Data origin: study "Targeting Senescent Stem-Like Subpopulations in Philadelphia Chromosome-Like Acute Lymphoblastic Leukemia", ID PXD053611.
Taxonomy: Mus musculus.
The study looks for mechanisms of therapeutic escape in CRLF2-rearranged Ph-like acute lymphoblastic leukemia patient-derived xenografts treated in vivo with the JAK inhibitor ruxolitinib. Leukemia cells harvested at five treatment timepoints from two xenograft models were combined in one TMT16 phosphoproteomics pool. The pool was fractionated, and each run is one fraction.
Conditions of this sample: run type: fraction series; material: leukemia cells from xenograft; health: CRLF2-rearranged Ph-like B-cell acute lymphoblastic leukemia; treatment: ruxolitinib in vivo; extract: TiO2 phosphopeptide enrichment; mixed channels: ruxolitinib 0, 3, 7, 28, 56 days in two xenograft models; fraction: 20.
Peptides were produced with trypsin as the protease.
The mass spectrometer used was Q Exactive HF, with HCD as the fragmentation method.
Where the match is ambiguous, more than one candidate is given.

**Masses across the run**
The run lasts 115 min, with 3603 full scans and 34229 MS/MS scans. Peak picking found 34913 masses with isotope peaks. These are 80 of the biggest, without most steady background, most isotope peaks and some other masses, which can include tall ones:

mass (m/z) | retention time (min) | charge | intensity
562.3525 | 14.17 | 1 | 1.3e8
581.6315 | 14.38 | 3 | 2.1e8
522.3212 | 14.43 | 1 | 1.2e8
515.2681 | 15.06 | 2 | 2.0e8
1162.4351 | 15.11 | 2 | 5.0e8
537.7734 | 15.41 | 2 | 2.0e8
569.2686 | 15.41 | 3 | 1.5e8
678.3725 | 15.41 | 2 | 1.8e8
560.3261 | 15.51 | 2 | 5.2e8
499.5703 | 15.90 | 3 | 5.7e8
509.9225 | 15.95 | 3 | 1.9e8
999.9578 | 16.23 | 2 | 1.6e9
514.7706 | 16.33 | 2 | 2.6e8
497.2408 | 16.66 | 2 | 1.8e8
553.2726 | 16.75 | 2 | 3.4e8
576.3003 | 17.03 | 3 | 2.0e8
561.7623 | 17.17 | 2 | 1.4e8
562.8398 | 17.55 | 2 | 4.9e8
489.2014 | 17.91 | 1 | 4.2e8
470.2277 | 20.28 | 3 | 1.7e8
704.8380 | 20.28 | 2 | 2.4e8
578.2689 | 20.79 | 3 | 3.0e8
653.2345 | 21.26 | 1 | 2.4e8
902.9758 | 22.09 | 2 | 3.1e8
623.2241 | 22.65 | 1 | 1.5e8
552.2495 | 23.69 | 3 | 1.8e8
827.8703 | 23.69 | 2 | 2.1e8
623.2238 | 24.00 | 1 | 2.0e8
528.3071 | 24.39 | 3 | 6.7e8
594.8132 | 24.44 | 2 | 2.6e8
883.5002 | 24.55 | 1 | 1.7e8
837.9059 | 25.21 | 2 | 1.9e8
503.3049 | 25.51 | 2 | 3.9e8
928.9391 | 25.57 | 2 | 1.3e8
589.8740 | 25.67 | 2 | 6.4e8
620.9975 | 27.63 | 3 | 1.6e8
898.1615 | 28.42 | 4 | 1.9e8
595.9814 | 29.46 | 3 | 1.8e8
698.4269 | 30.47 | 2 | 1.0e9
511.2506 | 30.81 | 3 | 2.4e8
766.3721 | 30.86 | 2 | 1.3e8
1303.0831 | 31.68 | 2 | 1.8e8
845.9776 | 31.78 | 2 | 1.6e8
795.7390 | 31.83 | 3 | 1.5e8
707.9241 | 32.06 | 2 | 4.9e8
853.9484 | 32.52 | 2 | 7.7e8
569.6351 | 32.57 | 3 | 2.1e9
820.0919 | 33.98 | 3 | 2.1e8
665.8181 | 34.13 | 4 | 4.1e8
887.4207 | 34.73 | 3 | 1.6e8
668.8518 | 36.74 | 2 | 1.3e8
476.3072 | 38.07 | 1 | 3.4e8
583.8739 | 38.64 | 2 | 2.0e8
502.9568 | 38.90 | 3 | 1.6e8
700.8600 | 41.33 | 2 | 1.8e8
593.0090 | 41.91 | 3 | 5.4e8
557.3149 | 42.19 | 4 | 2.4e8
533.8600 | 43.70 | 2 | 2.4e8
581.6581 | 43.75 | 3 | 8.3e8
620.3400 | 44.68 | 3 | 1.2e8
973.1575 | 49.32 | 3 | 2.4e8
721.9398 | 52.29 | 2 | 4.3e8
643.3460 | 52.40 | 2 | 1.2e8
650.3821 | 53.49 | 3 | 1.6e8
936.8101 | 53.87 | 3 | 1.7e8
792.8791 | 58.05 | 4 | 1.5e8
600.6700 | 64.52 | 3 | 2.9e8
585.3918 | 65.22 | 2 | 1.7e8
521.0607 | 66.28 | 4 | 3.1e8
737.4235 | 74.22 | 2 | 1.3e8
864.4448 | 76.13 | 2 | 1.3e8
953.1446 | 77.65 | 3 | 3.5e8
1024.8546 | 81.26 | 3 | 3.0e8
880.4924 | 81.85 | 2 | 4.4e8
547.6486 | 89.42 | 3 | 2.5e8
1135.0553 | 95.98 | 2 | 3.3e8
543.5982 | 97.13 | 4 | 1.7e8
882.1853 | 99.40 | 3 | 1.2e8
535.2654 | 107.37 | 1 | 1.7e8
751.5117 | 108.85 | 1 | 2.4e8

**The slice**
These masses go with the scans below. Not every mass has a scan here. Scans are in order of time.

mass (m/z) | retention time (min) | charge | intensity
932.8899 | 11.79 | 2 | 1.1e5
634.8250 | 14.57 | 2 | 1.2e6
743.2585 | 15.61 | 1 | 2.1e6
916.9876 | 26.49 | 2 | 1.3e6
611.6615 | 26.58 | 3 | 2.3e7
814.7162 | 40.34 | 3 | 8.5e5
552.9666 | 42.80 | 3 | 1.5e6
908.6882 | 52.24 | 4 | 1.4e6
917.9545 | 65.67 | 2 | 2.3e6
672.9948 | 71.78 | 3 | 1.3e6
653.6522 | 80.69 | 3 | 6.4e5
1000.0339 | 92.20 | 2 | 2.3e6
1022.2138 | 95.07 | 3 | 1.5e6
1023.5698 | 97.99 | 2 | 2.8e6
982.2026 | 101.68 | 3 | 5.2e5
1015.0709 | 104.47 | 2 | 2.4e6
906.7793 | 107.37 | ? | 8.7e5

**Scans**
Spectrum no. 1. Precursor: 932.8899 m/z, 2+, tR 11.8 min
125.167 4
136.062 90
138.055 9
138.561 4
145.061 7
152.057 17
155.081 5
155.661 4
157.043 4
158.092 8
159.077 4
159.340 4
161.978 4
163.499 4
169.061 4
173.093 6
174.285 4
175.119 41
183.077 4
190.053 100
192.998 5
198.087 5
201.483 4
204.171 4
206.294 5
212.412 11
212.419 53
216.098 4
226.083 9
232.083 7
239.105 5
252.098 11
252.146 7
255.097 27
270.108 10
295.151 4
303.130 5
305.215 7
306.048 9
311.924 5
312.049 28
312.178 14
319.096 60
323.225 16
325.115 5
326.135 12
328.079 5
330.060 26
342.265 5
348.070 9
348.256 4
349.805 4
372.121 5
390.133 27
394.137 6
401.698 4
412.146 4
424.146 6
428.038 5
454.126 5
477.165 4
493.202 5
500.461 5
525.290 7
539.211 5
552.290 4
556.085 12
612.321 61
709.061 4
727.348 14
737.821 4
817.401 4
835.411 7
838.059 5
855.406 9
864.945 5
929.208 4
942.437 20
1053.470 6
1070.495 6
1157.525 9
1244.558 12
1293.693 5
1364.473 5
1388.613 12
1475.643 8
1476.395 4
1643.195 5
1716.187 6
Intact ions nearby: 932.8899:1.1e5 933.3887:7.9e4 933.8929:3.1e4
Putative peptide: (ac)-M(ox)EASGSSSQSQDSGGVHR
How sure: almost certain
Peaks accounted for:
int SG 145.061
y1-NH3 158.092
int AS 159.077
y1 175.119
b1 190.053
int SQ-H2O 198.087
int SQ 216.098
b2-CH4SO 255.097
y2-NH3 295.151
int SSQ 303.130
y2 312.178
b2 319.096
b3-CH4SO 326.135
b3-H2O 372.121
b3 390.133
b4 477.165
y5 525.290
y6 612.321
y7 727.348
y8 855.406
y9 942.437
y10-NH3 1053.470
y10 1070.495
y11 1157.525
y12 1244.558
y14 1388.613
y15 1475.643

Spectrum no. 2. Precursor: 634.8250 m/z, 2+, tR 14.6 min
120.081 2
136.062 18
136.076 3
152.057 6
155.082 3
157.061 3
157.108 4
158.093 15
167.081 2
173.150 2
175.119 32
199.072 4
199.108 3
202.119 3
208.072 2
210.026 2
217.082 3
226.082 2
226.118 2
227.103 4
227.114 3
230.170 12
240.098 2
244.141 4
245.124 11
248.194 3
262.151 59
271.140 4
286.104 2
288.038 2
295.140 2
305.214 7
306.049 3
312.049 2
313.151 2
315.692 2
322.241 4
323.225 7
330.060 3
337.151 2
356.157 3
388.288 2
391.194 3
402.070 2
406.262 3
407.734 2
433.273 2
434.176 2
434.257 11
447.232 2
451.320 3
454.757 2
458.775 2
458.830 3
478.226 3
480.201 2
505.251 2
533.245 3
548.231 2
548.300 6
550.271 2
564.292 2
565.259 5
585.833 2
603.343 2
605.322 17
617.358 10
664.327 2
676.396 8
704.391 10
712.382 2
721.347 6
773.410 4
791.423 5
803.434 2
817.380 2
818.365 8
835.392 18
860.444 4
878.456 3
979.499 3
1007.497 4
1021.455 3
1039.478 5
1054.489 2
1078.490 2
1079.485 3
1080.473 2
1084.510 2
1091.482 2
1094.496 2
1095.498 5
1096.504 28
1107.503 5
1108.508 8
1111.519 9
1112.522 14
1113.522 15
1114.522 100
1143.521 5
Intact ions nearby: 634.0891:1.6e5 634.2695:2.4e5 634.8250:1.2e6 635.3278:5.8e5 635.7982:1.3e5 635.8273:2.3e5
Putative peptide: (tmtpro)-ENGVSSESR
How sure: almost certain
Peaks accounted for:
y1-H2O 157.108
y1-NH3 158.093
y1 175.119
y2-H2O 244.141
y2-NH3 245.124
y2 262.151
int NGV 271.140
tag ion 305.214
y3 391.194
a1 406.262
b1 434.257
y4 478.226
y5-NH3 548.231
b2 548.300
y5 565.259
b3 605.322
y6 664.327
a4 676.396
b4 704.391
y7 721.347
b5-H2O 773.410
b5 791.423
y8-H2O 817.380
y8-NH3 818.365
y8 835.392
b6-H2O 860.444
b6 878.456
a7 979.499
b7 1007.497

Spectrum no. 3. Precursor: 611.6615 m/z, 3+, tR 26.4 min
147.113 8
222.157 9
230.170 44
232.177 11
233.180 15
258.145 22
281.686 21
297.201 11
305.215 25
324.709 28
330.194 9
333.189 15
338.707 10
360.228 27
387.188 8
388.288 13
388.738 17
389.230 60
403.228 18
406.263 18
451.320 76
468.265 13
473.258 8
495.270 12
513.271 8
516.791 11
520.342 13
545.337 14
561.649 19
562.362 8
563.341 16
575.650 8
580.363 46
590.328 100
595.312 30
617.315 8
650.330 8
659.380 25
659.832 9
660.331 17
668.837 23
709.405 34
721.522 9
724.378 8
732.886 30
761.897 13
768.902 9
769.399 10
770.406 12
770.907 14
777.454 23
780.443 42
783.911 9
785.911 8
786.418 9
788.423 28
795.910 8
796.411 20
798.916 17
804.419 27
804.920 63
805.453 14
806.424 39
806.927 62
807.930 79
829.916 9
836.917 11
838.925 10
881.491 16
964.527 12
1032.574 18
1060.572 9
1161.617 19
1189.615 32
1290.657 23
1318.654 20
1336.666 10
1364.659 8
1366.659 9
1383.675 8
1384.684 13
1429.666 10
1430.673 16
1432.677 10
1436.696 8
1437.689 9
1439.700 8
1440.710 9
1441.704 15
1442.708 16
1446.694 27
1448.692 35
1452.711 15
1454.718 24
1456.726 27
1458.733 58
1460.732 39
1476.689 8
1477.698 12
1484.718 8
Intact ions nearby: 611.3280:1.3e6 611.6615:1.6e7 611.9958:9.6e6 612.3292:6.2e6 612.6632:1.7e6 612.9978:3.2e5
Putative peptide: (tmtpro)-TRNEM(ox)TAEEK(tmtpro)
How sure: almost certain
Peaks accounted for:
b2^2 281.686
tag ion 305.215
b3-NH3^2 330.194
b3^2 338.707
b4^2 403.228
b1 406.263
y1 451.320
b2-NH3 545.337
b2 562.362
y2-NH3 563.341
y2 580.363
parent-CH4SO^3 590.328
b3-NH3 659.380
y3 709.405
a4 777.454
y4 780.443
b4-NH3 788.423
b4 805.453
y5 881.491
y6-CH4SO 964.527
b7-CH4SO 1060.572
b8-CH4SO 1189.615
b9-CH4SO 1318.654

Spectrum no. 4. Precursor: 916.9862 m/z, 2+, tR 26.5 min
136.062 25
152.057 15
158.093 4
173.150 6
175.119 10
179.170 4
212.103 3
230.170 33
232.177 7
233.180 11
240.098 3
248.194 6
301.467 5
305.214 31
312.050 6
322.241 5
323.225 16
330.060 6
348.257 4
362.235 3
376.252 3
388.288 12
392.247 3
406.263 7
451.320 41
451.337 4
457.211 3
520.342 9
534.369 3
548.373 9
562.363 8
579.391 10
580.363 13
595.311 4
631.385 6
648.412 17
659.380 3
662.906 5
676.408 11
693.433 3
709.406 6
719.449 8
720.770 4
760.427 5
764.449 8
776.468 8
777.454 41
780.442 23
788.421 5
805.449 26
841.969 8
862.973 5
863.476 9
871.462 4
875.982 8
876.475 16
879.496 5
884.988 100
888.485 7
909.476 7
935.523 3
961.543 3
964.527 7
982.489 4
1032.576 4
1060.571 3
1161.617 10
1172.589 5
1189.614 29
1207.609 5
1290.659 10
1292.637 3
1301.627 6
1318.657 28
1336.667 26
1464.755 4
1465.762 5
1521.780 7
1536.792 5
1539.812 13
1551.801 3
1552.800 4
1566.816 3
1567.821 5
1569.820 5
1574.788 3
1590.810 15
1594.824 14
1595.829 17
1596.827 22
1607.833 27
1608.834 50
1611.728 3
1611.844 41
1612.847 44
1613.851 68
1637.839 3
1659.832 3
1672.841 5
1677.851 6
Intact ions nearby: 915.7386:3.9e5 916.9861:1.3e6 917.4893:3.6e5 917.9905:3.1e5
Same neutral mass as scan 3, in a different charge state and at about the same time. Shared peaks include scan 3's b1, b2, b4, y1, y2, y3 and y4.
Putative peptide: (tmtpro)-TRNEM(ox)TAEEK(tmtpro)
How sure: highly likely
Peaks accounted for:
tag ion 305.214
b1 406.263
y1 451.320
a2 534.369
b2 562.363
y2 580.363
a3 648.412
b3-NH3 659.380
b3 676.408
y3 709.406
a4 777.454
y4 780.442
b4-NH3 788.421
b4 805.449
y5-H2O 863.476
parent-CH4SO^2 884.988
b5-CH4SO 888.485
y6-CH4SO 964.527
b7-CH4SO 1060.571
b8-CH4SO 1189.614
y8-CH4SO 1207.609
b9-CH4SO 1318.657

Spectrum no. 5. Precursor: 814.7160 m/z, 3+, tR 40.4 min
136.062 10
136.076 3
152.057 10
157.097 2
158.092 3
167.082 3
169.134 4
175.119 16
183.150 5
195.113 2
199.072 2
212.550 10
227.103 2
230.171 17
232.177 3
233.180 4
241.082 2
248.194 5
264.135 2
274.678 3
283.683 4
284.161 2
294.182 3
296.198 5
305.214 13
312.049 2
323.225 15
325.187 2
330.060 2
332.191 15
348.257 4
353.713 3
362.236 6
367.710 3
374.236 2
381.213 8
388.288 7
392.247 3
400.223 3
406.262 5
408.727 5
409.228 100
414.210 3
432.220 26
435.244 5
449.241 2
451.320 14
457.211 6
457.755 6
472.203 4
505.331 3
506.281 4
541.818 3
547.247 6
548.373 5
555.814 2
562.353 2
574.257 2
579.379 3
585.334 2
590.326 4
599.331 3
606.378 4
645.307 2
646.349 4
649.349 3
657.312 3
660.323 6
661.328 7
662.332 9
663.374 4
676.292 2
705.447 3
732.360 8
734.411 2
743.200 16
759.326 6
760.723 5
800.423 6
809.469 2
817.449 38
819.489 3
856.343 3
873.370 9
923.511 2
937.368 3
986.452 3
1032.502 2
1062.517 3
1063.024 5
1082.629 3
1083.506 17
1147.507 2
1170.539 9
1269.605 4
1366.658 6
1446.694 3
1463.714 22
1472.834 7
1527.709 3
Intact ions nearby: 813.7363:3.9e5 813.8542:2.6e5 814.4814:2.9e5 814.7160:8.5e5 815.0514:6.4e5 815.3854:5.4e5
Putative peptide: (tmtpro)-SRDAT(ph)PPVSPINM(ox)EDQER
How sure: almost certain
Peaks accounted for:
y1-NH3 158.092
y1 175.119
b2^2 274.678
int PVS 284.161
int PPV 294.182
tag ion 305.214
int PIN 325.187
b3^2 332.191
b4^2 367.710
int PPVS 381.213
b1 392.247
b5-H3PO4^2 409.228
y3-H2O 414.210
y3 432.220
b6-H3PO4^2 457.755
b7-H3PO4^2 506.281
y4 547.247
b8-H3PO4^2 555.814
y9^2 574.257
b9-H3PO4^2 599.331
b3-NH3 646.349
b3 663.374
y5 676.292
b4 734.411
y6-CH4SO 759.326
b5-H3PO4 817.449
y7-CH4SO 873.370
y7 937.368
y8-CH4SO 986.452
y9-CH4SO 1083.506
y9 1147.507
y10-CH4SO 1170.539
y11-CH4SO 1269.605
y12-CH4SO 1366.658
y13-CH4SO 1463.714
y13 1527.709

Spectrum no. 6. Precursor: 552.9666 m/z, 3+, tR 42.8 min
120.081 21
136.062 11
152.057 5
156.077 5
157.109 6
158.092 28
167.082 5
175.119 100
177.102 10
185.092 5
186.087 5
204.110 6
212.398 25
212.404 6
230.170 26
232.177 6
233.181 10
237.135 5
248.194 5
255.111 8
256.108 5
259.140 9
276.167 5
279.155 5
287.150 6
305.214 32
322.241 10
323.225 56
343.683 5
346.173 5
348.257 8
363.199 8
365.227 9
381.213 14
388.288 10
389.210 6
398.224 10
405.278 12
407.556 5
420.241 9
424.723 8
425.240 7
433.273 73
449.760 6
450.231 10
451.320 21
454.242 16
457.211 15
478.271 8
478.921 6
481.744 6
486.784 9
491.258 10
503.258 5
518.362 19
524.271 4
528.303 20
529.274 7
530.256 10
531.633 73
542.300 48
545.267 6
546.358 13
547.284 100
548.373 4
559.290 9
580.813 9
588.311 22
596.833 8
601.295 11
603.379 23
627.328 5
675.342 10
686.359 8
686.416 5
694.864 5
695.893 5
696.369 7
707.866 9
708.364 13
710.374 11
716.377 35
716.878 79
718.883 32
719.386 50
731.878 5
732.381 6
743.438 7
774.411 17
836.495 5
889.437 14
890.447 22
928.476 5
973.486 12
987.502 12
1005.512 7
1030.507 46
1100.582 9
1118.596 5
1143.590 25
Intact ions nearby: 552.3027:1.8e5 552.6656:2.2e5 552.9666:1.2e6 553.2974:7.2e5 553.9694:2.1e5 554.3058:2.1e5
Putative peptide: (tmtpro)-QIGM(ox)GFRPSSTR
How sure: almost certain
Peaks accounted for:
immonium F 120.081
y1-H2O 157.109
y1-NH3 158.092
y1 175.119
y2-NH3 259.140
y2 276.167
tag ion 305.214
y6-NH3^2 343.683
y3-NH3 346.173
y3 363.199
a1 405.278
b1 433.273
y4 450.231
y8^2 454.242
a2 518.362
y5-H2O 529.274
y5-NH3 530.256
parent-CH4SO^3 531.633
b2 546.358
y5 547.284
b3 603.379
y6-NH3 686.359
b4-CH4SO 686.416
b5-CH4SO 743.438
y8-NH3 890.447

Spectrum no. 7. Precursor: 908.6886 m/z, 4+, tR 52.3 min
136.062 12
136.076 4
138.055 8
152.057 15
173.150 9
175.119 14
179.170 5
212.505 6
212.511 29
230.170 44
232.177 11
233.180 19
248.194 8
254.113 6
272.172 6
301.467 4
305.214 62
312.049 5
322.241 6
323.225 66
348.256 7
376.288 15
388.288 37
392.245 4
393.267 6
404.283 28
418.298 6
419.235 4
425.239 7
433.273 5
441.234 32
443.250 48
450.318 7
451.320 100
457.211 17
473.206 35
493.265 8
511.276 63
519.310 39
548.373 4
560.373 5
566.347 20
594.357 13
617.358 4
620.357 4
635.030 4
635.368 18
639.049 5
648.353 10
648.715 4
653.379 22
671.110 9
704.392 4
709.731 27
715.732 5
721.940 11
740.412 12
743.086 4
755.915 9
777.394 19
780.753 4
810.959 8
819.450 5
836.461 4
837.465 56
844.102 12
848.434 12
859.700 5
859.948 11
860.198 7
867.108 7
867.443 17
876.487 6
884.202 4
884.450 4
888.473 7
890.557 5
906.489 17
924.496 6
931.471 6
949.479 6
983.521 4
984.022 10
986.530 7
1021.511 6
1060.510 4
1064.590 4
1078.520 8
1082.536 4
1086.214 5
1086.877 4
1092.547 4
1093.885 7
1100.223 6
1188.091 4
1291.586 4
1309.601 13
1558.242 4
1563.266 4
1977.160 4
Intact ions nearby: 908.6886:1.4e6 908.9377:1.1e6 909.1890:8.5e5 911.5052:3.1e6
Putative peptide: (tmtpro)-VDEEAVEK(tmtpro)K(tmtpro)S(ph)DGAC(cam)DS(ph)PSSDK(tmtpro) via the M+2 peak
How sure: highly likely
Peaks accounted for:
tag ion 305.214
a1 376.288
b1 404.283
y5^2 419.235
y1 451.320
b2 519.310
y2 566.347
a3 620.357
y3-H2O 635.368
b3 648.353
y3 653.379
y4 740.412
b4 777.394
y5-H2O 819.450
y5 837.465
b5 848.434
y6-H3PO4 906.489
y7-H3PO4 1021.511
y10-H3PO4 1309.601

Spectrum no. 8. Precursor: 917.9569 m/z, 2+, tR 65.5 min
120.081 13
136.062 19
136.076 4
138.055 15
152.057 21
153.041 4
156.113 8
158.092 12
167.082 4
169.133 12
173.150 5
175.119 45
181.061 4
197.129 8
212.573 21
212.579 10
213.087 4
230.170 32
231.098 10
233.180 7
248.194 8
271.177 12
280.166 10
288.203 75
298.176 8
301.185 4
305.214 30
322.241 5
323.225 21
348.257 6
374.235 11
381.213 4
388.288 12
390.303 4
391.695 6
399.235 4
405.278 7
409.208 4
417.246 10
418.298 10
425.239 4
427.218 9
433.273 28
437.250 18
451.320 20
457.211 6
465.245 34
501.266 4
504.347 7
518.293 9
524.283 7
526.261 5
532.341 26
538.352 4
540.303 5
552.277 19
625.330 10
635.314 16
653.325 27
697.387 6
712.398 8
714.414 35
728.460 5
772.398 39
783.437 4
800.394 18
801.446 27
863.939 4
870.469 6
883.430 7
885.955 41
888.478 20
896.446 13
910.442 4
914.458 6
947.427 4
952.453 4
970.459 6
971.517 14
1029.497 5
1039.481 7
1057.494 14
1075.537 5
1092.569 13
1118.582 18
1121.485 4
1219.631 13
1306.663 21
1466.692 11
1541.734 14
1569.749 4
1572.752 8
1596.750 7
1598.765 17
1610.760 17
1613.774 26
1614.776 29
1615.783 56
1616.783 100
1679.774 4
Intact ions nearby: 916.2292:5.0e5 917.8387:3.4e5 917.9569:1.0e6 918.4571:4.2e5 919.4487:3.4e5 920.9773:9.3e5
Putative peptide: (tmtpro)-C(cam)STFM(ox)SSPVTELR
How sure: almost certain
Peaks accounted for:
immonium F 120.081
y1-NH3 158.092
y1 175.119
y2-NH3 271.177
int PVT-H2O 280.166
y2 288.203
int PVT 298.176
tag ion 305.214
y3-H2O 399.235
y3 417.246
int PVTE 427.218
a1 437.250
b1 465.245
y4-NH3 501.266
y4 518.293
a2 524.283
int PVTEL 540.303
b2 552.277
a3 625.330
b3-H2O 635.314
b3 653.325
y6-NH3 697.387
y6 714.414
a4 772.398
y7-H2O 783.437
b4 800.394
y7 801.446
y8-H2O 870.469
b5-CH4SO 883.430
parent-CH4SO^2 885.955
y8 888.478
b5 947.427
b6-CH4SO 970.459
y9-CH4SO 971.517
b7-CH4SO 1057.494
y10-CH4SO 1118.582
b7 1121.485
y11-CH4SO 1219.631
y12-CH4SO 1306.663

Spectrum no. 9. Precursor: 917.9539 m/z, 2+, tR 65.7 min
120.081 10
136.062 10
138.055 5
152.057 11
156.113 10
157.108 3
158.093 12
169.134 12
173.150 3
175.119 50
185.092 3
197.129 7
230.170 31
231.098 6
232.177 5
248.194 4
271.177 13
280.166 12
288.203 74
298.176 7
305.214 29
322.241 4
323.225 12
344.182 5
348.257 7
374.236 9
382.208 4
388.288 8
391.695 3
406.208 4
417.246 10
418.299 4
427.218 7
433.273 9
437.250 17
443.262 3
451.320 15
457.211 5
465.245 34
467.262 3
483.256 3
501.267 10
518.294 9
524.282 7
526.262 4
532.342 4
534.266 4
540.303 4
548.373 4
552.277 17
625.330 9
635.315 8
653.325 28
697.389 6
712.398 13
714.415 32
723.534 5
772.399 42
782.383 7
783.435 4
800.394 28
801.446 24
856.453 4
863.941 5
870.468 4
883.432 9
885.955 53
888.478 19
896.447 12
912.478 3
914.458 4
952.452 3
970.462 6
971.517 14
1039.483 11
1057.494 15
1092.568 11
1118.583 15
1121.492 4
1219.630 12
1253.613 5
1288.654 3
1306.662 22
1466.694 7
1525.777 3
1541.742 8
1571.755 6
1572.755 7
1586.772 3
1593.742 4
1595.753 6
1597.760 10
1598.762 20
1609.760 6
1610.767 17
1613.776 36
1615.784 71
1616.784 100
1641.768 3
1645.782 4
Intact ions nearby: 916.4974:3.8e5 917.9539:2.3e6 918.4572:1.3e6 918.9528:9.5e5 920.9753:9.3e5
The same precursor as scan 8 and at about the same time. The peaks in common include that scan's b7, y1, y2, y3, y4, y6, y7 and y8.
Putative peptide: (tmtpro)-C(cam)STFM(ox)SSPVTELR
How sure: almost certain
Peaks accounted for:
immonium F 120.081
y1-H2O 157.108
y1-NH3 158.093
y1 175.119
y2-NH3 271.177
int PVT-H2O 280.166
y2 288.203
int PVT 298.176
tag ion 305.214
int TEL 344.182
y3 417.246
int PVTE 427.218
a1 437.250
b1 465.245
y4-NH3 501.267
y4 518.294
a2 524.282
b2-H2O 534.266
int PVTEL 540.303
b2 552.277
a3 625.330
b3-H2O 635.315
b3 653.325
y6-NH3 697.389
y6 714.415
a4 772.399
b4-H2O 782.383
y7-H2O 783.435
b4 800.394
y7 801.446
y8-H2O 870.468
b5-CH4SO 883.432
parent-CH4SO^2 885.955
y8 888.478
b6-CH4SO 970.462
y9-CH4SO 971.517
b7-CH4SO 1057.494
y10-CH4SO 1118.583
b7 1121.492
y11-CH4SO 1219.630
b9-CH4SO 1253.613
y12-CH4SO 1306.662

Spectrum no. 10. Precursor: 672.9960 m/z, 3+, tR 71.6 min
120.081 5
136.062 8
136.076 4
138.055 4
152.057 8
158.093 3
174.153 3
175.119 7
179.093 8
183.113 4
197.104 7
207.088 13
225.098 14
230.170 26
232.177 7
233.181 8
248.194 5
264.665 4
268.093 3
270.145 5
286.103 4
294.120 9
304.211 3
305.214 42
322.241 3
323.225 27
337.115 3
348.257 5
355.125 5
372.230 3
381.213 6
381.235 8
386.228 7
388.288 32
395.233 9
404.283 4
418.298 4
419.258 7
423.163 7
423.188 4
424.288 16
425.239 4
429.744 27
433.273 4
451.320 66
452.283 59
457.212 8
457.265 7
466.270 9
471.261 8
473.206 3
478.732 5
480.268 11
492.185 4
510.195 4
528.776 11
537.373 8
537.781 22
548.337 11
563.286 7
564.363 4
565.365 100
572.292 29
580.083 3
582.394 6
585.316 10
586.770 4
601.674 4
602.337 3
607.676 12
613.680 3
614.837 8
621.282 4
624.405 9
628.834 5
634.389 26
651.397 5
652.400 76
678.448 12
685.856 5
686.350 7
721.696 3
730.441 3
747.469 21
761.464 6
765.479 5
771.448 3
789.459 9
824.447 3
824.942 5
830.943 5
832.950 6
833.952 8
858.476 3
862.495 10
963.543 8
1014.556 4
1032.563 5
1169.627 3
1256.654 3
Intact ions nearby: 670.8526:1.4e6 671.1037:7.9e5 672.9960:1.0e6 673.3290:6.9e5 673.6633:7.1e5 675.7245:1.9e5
Putative peptide: (tmtpro)-FLSHS(ph)TDS(ph)LNK(tmtpro)
How sure: almost certain
Peaks accounted for:
immonium F 120.081
int SH-CO 197.104
int SH-H2O 207.088
int SH 225.098
tag ion 305.214
b4-H2O^2 386.228
b4^2 395.233
a1 424.288
b5-H3PO4^2 429.744
y1 451.320
b1 452.283
b5^2 478.732
b6-H3PO4^2 480.268
a2 537.373
b7-H3PO4^2 537.781
y2-NH3 548.337
b2 565.365
b7^2 586.770
b8-H3PO4^2 621.282
a3 624.405
b3-H2O 634.389
b3 652.400
y3 678.448
y4-H3PO4 747.469
a4 761.464
b4-H2O 771.448
b4 789.459
b5-H3PO4 858.476
y5-H3PO4 862.495
y6-H3PO4 963.543

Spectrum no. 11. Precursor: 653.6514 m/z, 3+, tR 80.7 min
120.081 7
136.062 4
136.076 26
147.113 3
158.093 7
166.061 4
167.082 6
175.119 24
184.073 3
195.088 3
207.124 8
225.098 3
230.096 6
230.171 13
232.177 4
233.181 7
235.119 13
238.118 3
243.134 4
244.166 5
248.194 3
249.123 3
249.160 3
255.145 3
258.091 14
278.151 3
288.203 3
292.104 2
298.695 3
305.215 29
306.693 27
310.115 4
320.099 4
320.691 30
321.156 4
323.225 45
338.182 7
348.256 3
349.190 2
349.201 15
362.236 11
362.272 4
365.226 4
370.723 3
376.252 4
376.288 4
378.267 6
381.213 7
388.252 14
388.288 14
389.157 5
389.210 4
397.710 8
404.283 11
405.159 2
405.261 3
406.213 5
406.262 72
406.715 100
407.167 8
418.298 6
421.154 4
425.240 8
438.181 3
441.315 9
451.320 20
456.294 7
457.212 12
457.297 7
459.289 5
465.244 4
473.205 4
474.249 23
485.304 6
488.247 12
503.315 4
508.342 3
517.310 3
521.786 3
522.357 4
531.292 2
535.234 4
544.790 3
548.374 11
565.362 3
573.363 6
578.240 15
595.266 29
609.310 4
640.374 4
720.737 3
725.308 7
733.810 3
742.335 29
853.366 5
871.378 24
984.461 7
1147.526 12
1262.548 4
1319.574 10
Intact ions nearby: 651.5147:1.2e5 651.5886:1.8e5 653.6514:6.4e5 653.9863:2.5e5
Putative peptide: (tmtpro)-TPHGDYIEFPC(cam)YR
How sure: almost certain
Peaks accounted for:
immonium F 120.081
immonium Y 136.076
y1-NH3 158.093
y1 175.119
int HG 195.088
int PH-CO 207.124
int PC(cam)-CO 230.096
int PH 235.119
int IE 243.134
int PC(cam) 258.091
tag ion 305.215
int HGD 310.115
b3^2 320.691
y2-NH3 321.156
y2 338.182
b4^2 349.201
a1 378.267
b5-H2O^2 397.710
int FPC(cam) 405.159
b1 406.262
b5^2 406.715
int PHGD 407.167
int PC(cam)Y 421.154
b2-H2O 485.304
b6^2 488.247
b2 503.315
b7^2 544.790
y4-NH3 578.240
y4 595.266
b8^2 609.310
b3 640.374
y5-NH3 725.308
y5 742.335
y6-H2O 853.366
y6 871.378
y7 984.461
y8 1147.526
y9 1262.548
y10 1319.574

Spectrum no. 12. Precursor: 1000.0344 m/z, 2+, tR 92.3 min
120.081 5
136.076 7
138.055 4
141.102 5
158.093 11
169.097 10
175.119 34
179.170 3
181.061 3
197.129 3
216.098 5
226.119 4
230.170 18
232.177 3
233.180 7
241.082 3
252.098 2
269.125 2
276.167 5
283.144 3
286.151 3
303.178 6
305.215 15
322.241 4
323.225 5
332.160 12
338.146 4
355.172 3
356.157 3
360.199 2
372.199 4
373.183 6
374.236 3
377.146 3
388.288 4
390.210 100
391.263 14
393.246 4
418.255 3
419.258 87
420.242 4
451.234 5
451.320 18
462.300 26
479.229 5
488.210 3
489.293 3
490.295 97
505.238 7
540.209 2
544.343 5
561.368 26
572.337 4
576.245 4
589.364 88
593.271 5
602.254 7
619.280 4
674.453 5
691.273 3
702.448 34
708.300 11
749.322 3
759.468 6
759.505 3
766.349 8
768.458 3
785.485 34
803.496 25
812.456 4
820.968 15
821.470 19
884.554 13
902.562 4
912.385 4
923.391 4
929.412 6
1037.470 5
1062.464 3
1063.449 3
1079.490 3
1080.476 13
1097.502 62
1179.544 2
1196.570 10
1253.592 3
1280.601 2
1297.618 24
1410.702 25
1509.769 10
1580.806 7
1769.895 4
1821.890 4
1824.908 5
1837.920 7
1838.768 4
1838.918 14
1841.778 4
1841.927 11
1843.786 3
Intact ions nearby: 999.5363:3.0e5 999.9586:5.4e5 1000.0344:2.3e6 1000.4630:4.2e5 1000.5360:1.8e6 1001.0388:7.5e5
Putative peptide: (tmtpro)-NAVITVPAYFNDSQR
How sure: almost certain
Peaks accounted for:
immonium F 120.081
immonium Y 136.076
int PA-CO 141.102
y1-NH3 158.093
int PA 169.097
y1 175.119
int VP 197.129
int SQ 216.098
y2-NH3 286.151
y2 303.178
tag ion 305.215
int PAY 332.160
y3-H2O 372.199
y3-NH3 373.183
int FND 377.146
y3 390.210
a1 391.263
b1 419.258
a2 462.300
int PAYF 479.229
y4-NH3 488.210
b2 490.295
y4 505.238
int YFND 540.209
a3 561.368
b3-NH3 572.337
b3 589.364
int PAYFN 593.271
y5-NH3 602.254
y5 619.280
a4 674.453
b4 702.448
int PAYFND 708.300
y6-NH3 749.322
y6 766.349
b5-H2O 785.485
b5 803.496
b6-H2O 884.554
b6 902.562
y7-NH3 912.385
y7 929.412
y9-H2O 1079.490
y9-NH3 1080.476
y9 1097.502
y10-NH3 1179.544
y10 1196.570
y11-NH3 1280.601
y11 1297.618
y12 1410.702
y13 1509.769
y14 1580.806

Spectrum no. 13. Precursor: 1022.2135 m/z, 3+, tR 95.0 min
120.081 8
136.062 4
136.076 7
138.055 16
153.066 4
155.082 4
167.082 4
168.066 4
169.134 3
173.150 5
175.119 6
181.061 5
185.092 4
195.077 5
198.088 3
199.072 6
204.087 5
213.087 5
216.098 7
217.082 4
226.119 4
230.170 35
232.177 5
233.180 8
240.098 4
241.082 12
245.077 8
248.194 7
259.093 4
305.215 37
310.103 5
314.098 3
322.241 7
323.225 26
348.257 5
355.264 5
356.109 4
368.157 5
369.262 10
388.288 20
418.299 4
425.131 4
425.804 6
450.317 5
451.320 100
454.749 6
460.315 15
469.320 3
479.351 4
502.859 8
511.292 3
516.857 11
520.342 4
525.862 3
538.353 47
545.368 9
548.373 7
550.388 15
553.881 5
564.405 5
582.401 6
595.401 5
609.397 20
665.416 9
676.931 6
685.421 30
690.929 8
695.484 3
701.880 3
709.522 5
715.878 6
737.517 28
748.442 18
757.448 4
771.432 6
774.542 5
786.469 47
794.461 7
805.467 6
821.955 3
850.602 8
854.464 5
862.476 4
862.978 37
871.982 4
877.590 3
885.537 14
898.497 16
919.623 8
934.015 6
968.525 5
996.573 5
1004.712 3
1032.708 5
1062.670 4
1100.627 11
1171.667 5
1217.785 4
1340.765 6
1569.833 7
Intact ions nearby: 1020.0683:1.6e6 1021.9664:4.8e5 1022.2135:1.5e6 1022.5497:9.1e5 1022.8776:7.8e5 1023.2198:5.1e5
Putative peptide: (tmtpro)-K(tmtpro)LS(ph)IGQYDNDAASQVTFSK(tmtpro)
How sure: almost certain
Peaks accounted for:
immonium F 120.081
immonium Y 136.076
int SQ-H2O 198.088
int SQ 216.098
tag ion 305.215
b1^2 369.262
b2^2 425.804
y1 451.320
b3-H3PO4^2 460.315
b4-H3PO4^2 516.857
y2-H2O 520.342
y2 538.353
b5-H3PO4^2 545.368
b6-H3PO4^2 609.397
y3 685.421
b7-H3PO4^2 690.929
a1 709.522
b1 737.517
b8-H3PO4^2 748.442
y4 786.469
b9-H3PO4^2 805.467
b2 850.602
b10-H3PO4^2 862.978
y5 885.537
b11-H3PO4^2 898.497
b3-H3PO4 919.623
b12-H3PO4^2 934.015
y6-NH3 996.573
b4-H3PO4 1032.708
y7 1100.627
y8 1171.667
b6-H3PO4 1217.785

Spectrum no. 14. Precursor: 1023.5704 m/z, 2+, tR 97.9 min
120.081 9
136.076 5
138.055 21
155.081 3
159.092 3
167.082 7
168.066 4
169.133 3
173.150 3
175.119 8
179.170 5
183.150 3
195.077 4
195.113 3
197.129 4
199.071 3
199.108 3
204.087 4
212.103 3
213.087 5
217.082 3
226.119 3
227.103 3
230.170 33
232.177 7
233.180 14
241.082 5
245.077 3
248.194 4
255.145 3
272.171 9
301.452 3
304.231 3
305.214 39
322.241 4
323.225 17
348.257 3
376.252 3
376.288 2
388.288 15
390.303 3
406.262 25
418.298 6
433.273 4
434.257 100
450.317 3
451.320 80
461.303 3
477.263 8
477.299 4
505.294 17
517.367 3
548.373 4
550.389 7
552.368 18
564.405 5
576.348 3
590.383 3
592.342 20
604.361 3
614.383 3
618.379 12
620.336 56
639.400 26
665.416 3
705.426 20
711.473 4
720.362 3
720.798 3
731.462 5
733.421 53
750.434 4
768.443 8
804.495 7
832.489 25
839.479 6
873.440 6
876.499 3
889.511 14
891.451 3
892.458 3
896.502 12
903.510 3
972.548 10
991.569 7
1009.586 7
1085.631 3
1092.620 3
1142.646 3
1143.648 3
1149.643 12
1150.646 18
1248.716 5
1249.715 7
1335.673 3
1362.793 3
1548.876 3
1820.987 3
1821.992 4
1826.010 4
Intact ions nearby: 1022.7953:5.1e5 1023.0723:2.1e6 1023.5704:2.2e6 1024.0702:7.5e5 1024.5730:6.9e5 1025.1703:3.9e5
Putative peptide: (tmtpro)-EWLVGM(ox)LGAESTK(tmtpro) via the M+1 peak
How sure: almost certain
Peaks accounted for:
immonium W 159.092
int ES-H2O 199.071
int ES 217.082
tag ion 305.214
a1 406.262
b1 434.257
y1 451.320
y7^2 505.294
y2 552.368
a2 592.342
b2 620.336
y3 639.400
a3 705.426
b3 733.421
y4-H2O 750.434
y4 768.443
a4 804.495
b4 832.489
y5 839.479
b5 889.511
y6 896.502
b6-CH4SO 972.548
y7-H2O 991.569
y7 1009.586
b7-CH4SO 1085.631
y8-CH4SO 1092.620
b8-CH4SO 1142.646
b8-CH4SO+i 1143.648
y9-CH4SO 1149.643
y9-CH4SO+i 1150.646
y10-CH4SO 1248.716
y10-CH4SO+i 1249.715

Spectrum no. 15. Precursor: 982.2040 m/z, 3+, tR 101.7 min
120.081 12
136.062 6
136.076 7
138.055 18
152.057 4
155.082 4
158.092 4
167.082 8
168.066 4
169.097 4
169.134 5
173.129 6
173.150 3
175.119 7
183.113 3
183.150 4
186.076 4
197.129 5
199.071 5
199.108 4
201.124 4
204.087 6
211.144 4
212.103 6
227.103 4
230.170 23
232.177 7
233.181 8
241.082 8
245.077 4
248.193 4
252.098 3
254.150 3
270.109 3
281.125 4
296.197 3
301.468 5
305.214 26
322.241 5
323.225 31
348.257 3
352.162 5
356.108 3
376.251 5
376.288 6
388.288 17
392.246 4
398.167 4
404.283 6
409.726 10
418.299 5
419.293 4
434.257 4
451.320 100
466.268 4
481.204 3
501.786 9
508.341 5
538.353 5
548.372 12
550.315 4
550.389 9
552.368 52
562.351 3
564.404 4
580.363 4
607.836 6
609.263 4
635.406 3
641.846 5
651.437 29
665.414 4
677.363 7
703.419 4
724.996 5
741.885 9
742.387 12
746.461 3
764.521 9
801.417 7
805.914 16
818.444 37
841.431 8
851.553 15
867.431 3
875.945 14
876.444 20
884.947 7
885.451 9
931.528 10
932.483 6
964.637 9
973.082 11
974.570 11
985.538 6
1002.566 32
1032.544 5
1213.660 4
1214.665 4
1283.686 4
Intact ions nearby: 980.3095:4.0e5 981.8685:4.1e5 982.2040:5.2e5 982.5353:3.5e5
Putative peptide: (tmtpro)-RNQDLAPNS(ph)AEQASILSLVTK(tmtpro) via the M+1 peak
How sure: almost certain
Peaks accounted for:
int AP 169.097
int SI-CO 173.129
int SI-H2O 183.113
int SI 201.124
int PN 212.103
tag ion 305.214
b4^2 409.726
y1 451.320
b5^2 466.268
b6^2 501.786
b7^2 550.315
y2 552.368
b9-H3PO4^2 641.846
y3 651.437
b10-H3PO4^2 677.363
b3 703.419
b11-H3PO4^2 741.885
b11-H3PO4^2+i 742.387
y4 764.521
b4-NH3 801.417
b12-H3PO4^2 805.914
b4 818.444
b13-H3PO4^2 841.431
y5 851.553
b14-H3PO4^2 884.947
b14-H3PO4^2+i 885.451
b5 931.528
y6 964.637
a6 974.570
b6-NH3 985.538
b6 1002.566
b8 1213.660
b8+i 1214.665

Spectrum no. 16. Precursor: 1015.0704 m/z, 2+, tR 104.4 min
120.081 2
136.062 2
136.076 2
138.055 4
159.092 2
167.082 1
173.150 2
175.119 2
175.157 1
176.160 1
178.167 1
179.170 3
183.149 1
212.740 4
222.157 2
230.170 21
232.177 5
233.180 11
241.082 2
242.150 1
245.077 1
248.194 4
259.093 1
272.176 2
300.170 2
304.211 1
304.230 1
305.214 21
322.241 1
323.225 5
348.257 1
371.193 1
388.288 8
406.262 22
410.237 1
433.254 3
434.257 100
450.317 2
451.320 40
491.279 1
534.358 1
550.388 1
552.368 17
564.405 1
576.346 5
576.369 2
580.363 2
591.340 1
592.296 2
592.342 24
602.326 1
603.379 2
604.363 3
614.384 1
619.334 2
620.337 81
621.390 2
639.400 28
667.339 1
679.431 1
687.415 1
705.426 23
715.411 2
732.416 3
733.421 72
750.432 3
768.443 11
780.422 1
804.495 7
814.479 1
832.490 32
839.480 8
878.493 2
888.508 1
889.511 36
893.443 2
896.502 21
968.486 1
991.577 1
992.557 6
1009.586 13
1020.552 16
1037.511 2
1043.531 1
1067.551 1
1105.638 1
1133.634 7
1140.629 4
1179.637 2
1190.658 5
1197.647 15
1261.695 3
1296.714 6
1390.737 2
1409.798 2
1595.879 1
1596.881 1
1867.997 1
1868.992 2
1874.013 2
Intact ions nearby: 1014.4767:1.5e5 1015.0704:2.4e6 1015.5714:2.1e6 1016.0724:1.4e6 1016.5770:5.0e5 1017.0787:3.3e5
Putative peptide: (tmtpro)-EWLVGMLGAESTK(tmtpro)
How sure: almost certain
Peaks accounted for:
immonium W 159.092
int LGA 242.150
int WL-CO 272.176
int WL 300.170
tag ion 305.214
int LGAE 371.193
a1 406.262
b1 434.257
y1 451.320
y2-H2O 534.358
y2 552.368
a2 592.342
b2-H2O 602.326
b2 620.337
y3-H2O 621.390
y3 639.400
a3 705.426
b3-H2O 715.411
b3 733.421
y4-H2O 750.432
y4 768.443
a4 804.495
b4-H2O 814.479
b4 832.490
y5 839.480
y6-H2O 878.493
b5 889.511
y6 896.502
y7-H2O 991.577
y7-NH3 992.557
y7 1009.586
b6 1020.552
a7 1105.638
b7 1133.634
y8 1140.629
y9-H2O 1179.637
b8 1190.658
y9 1197.647
b9 1261.695
y10 1296.714
b10 1390.737
y11 1409.798
y12 1595.879
y12+i 1596.881

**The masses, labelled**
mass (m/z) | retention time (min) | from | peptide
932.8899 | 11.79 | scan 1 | (ac)-M(ox)EASGSSSQSQDSGGVHR
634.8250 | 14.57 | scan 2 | (tmtpro)-ENGVSSESR
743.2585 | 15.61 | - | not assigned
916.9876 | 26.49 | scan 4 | (tmtpro)-TRNEM(ox)TAEEK(tmtpro)
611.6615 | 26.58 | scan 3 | (tmtpro)-TRNEM(ox)TAEEK(tmtpro)
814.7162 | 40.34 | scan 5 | (tmtpro)-SRDAT(ph)PPVSPINM(ox)EDQER
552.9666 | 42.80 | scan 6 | (tmtpro)-QIGM(ox)GFRPSSTR
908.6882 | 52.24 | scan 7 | (tmtpro)-VDEEAVEK(tmtpro)K(tmtpro)S(ph)DGAC(cam)DS(ph)PSSDK(tmtpro) via the M+2 peak
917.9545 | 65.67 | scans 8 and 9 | (tmtpro)-C(cam)STFM(ox)SSPVTELR
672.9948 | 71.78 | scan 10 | (tmtpro)-FLSHS(ph)TDS(ph)LNK(tmtpro)
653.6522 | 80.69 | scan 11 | (tmtpro)-TPHGDYIEFPC(cam)YR
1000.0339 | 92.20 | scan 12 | (tmtpro)-NAVITVPAYFNDSQR
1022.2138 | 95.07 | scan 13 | (tmtpro)-K(tmtpro)LS(ph)IGQYDNDAASQVTFSK(tmtpro)
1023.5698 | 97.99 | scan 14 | (tmtpro)-EWLVGM(ox)LGAESTK(tmtpro) via the M+1 peak
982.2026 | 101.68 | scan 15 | (tmtpro)-RNQDLAPNS(ph)AEQASILSLVTK(tmtpro) via the M+1 peak
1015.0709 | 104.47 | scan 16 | (tmtpro)-EWLVGMLGAESTK(tmtpro)
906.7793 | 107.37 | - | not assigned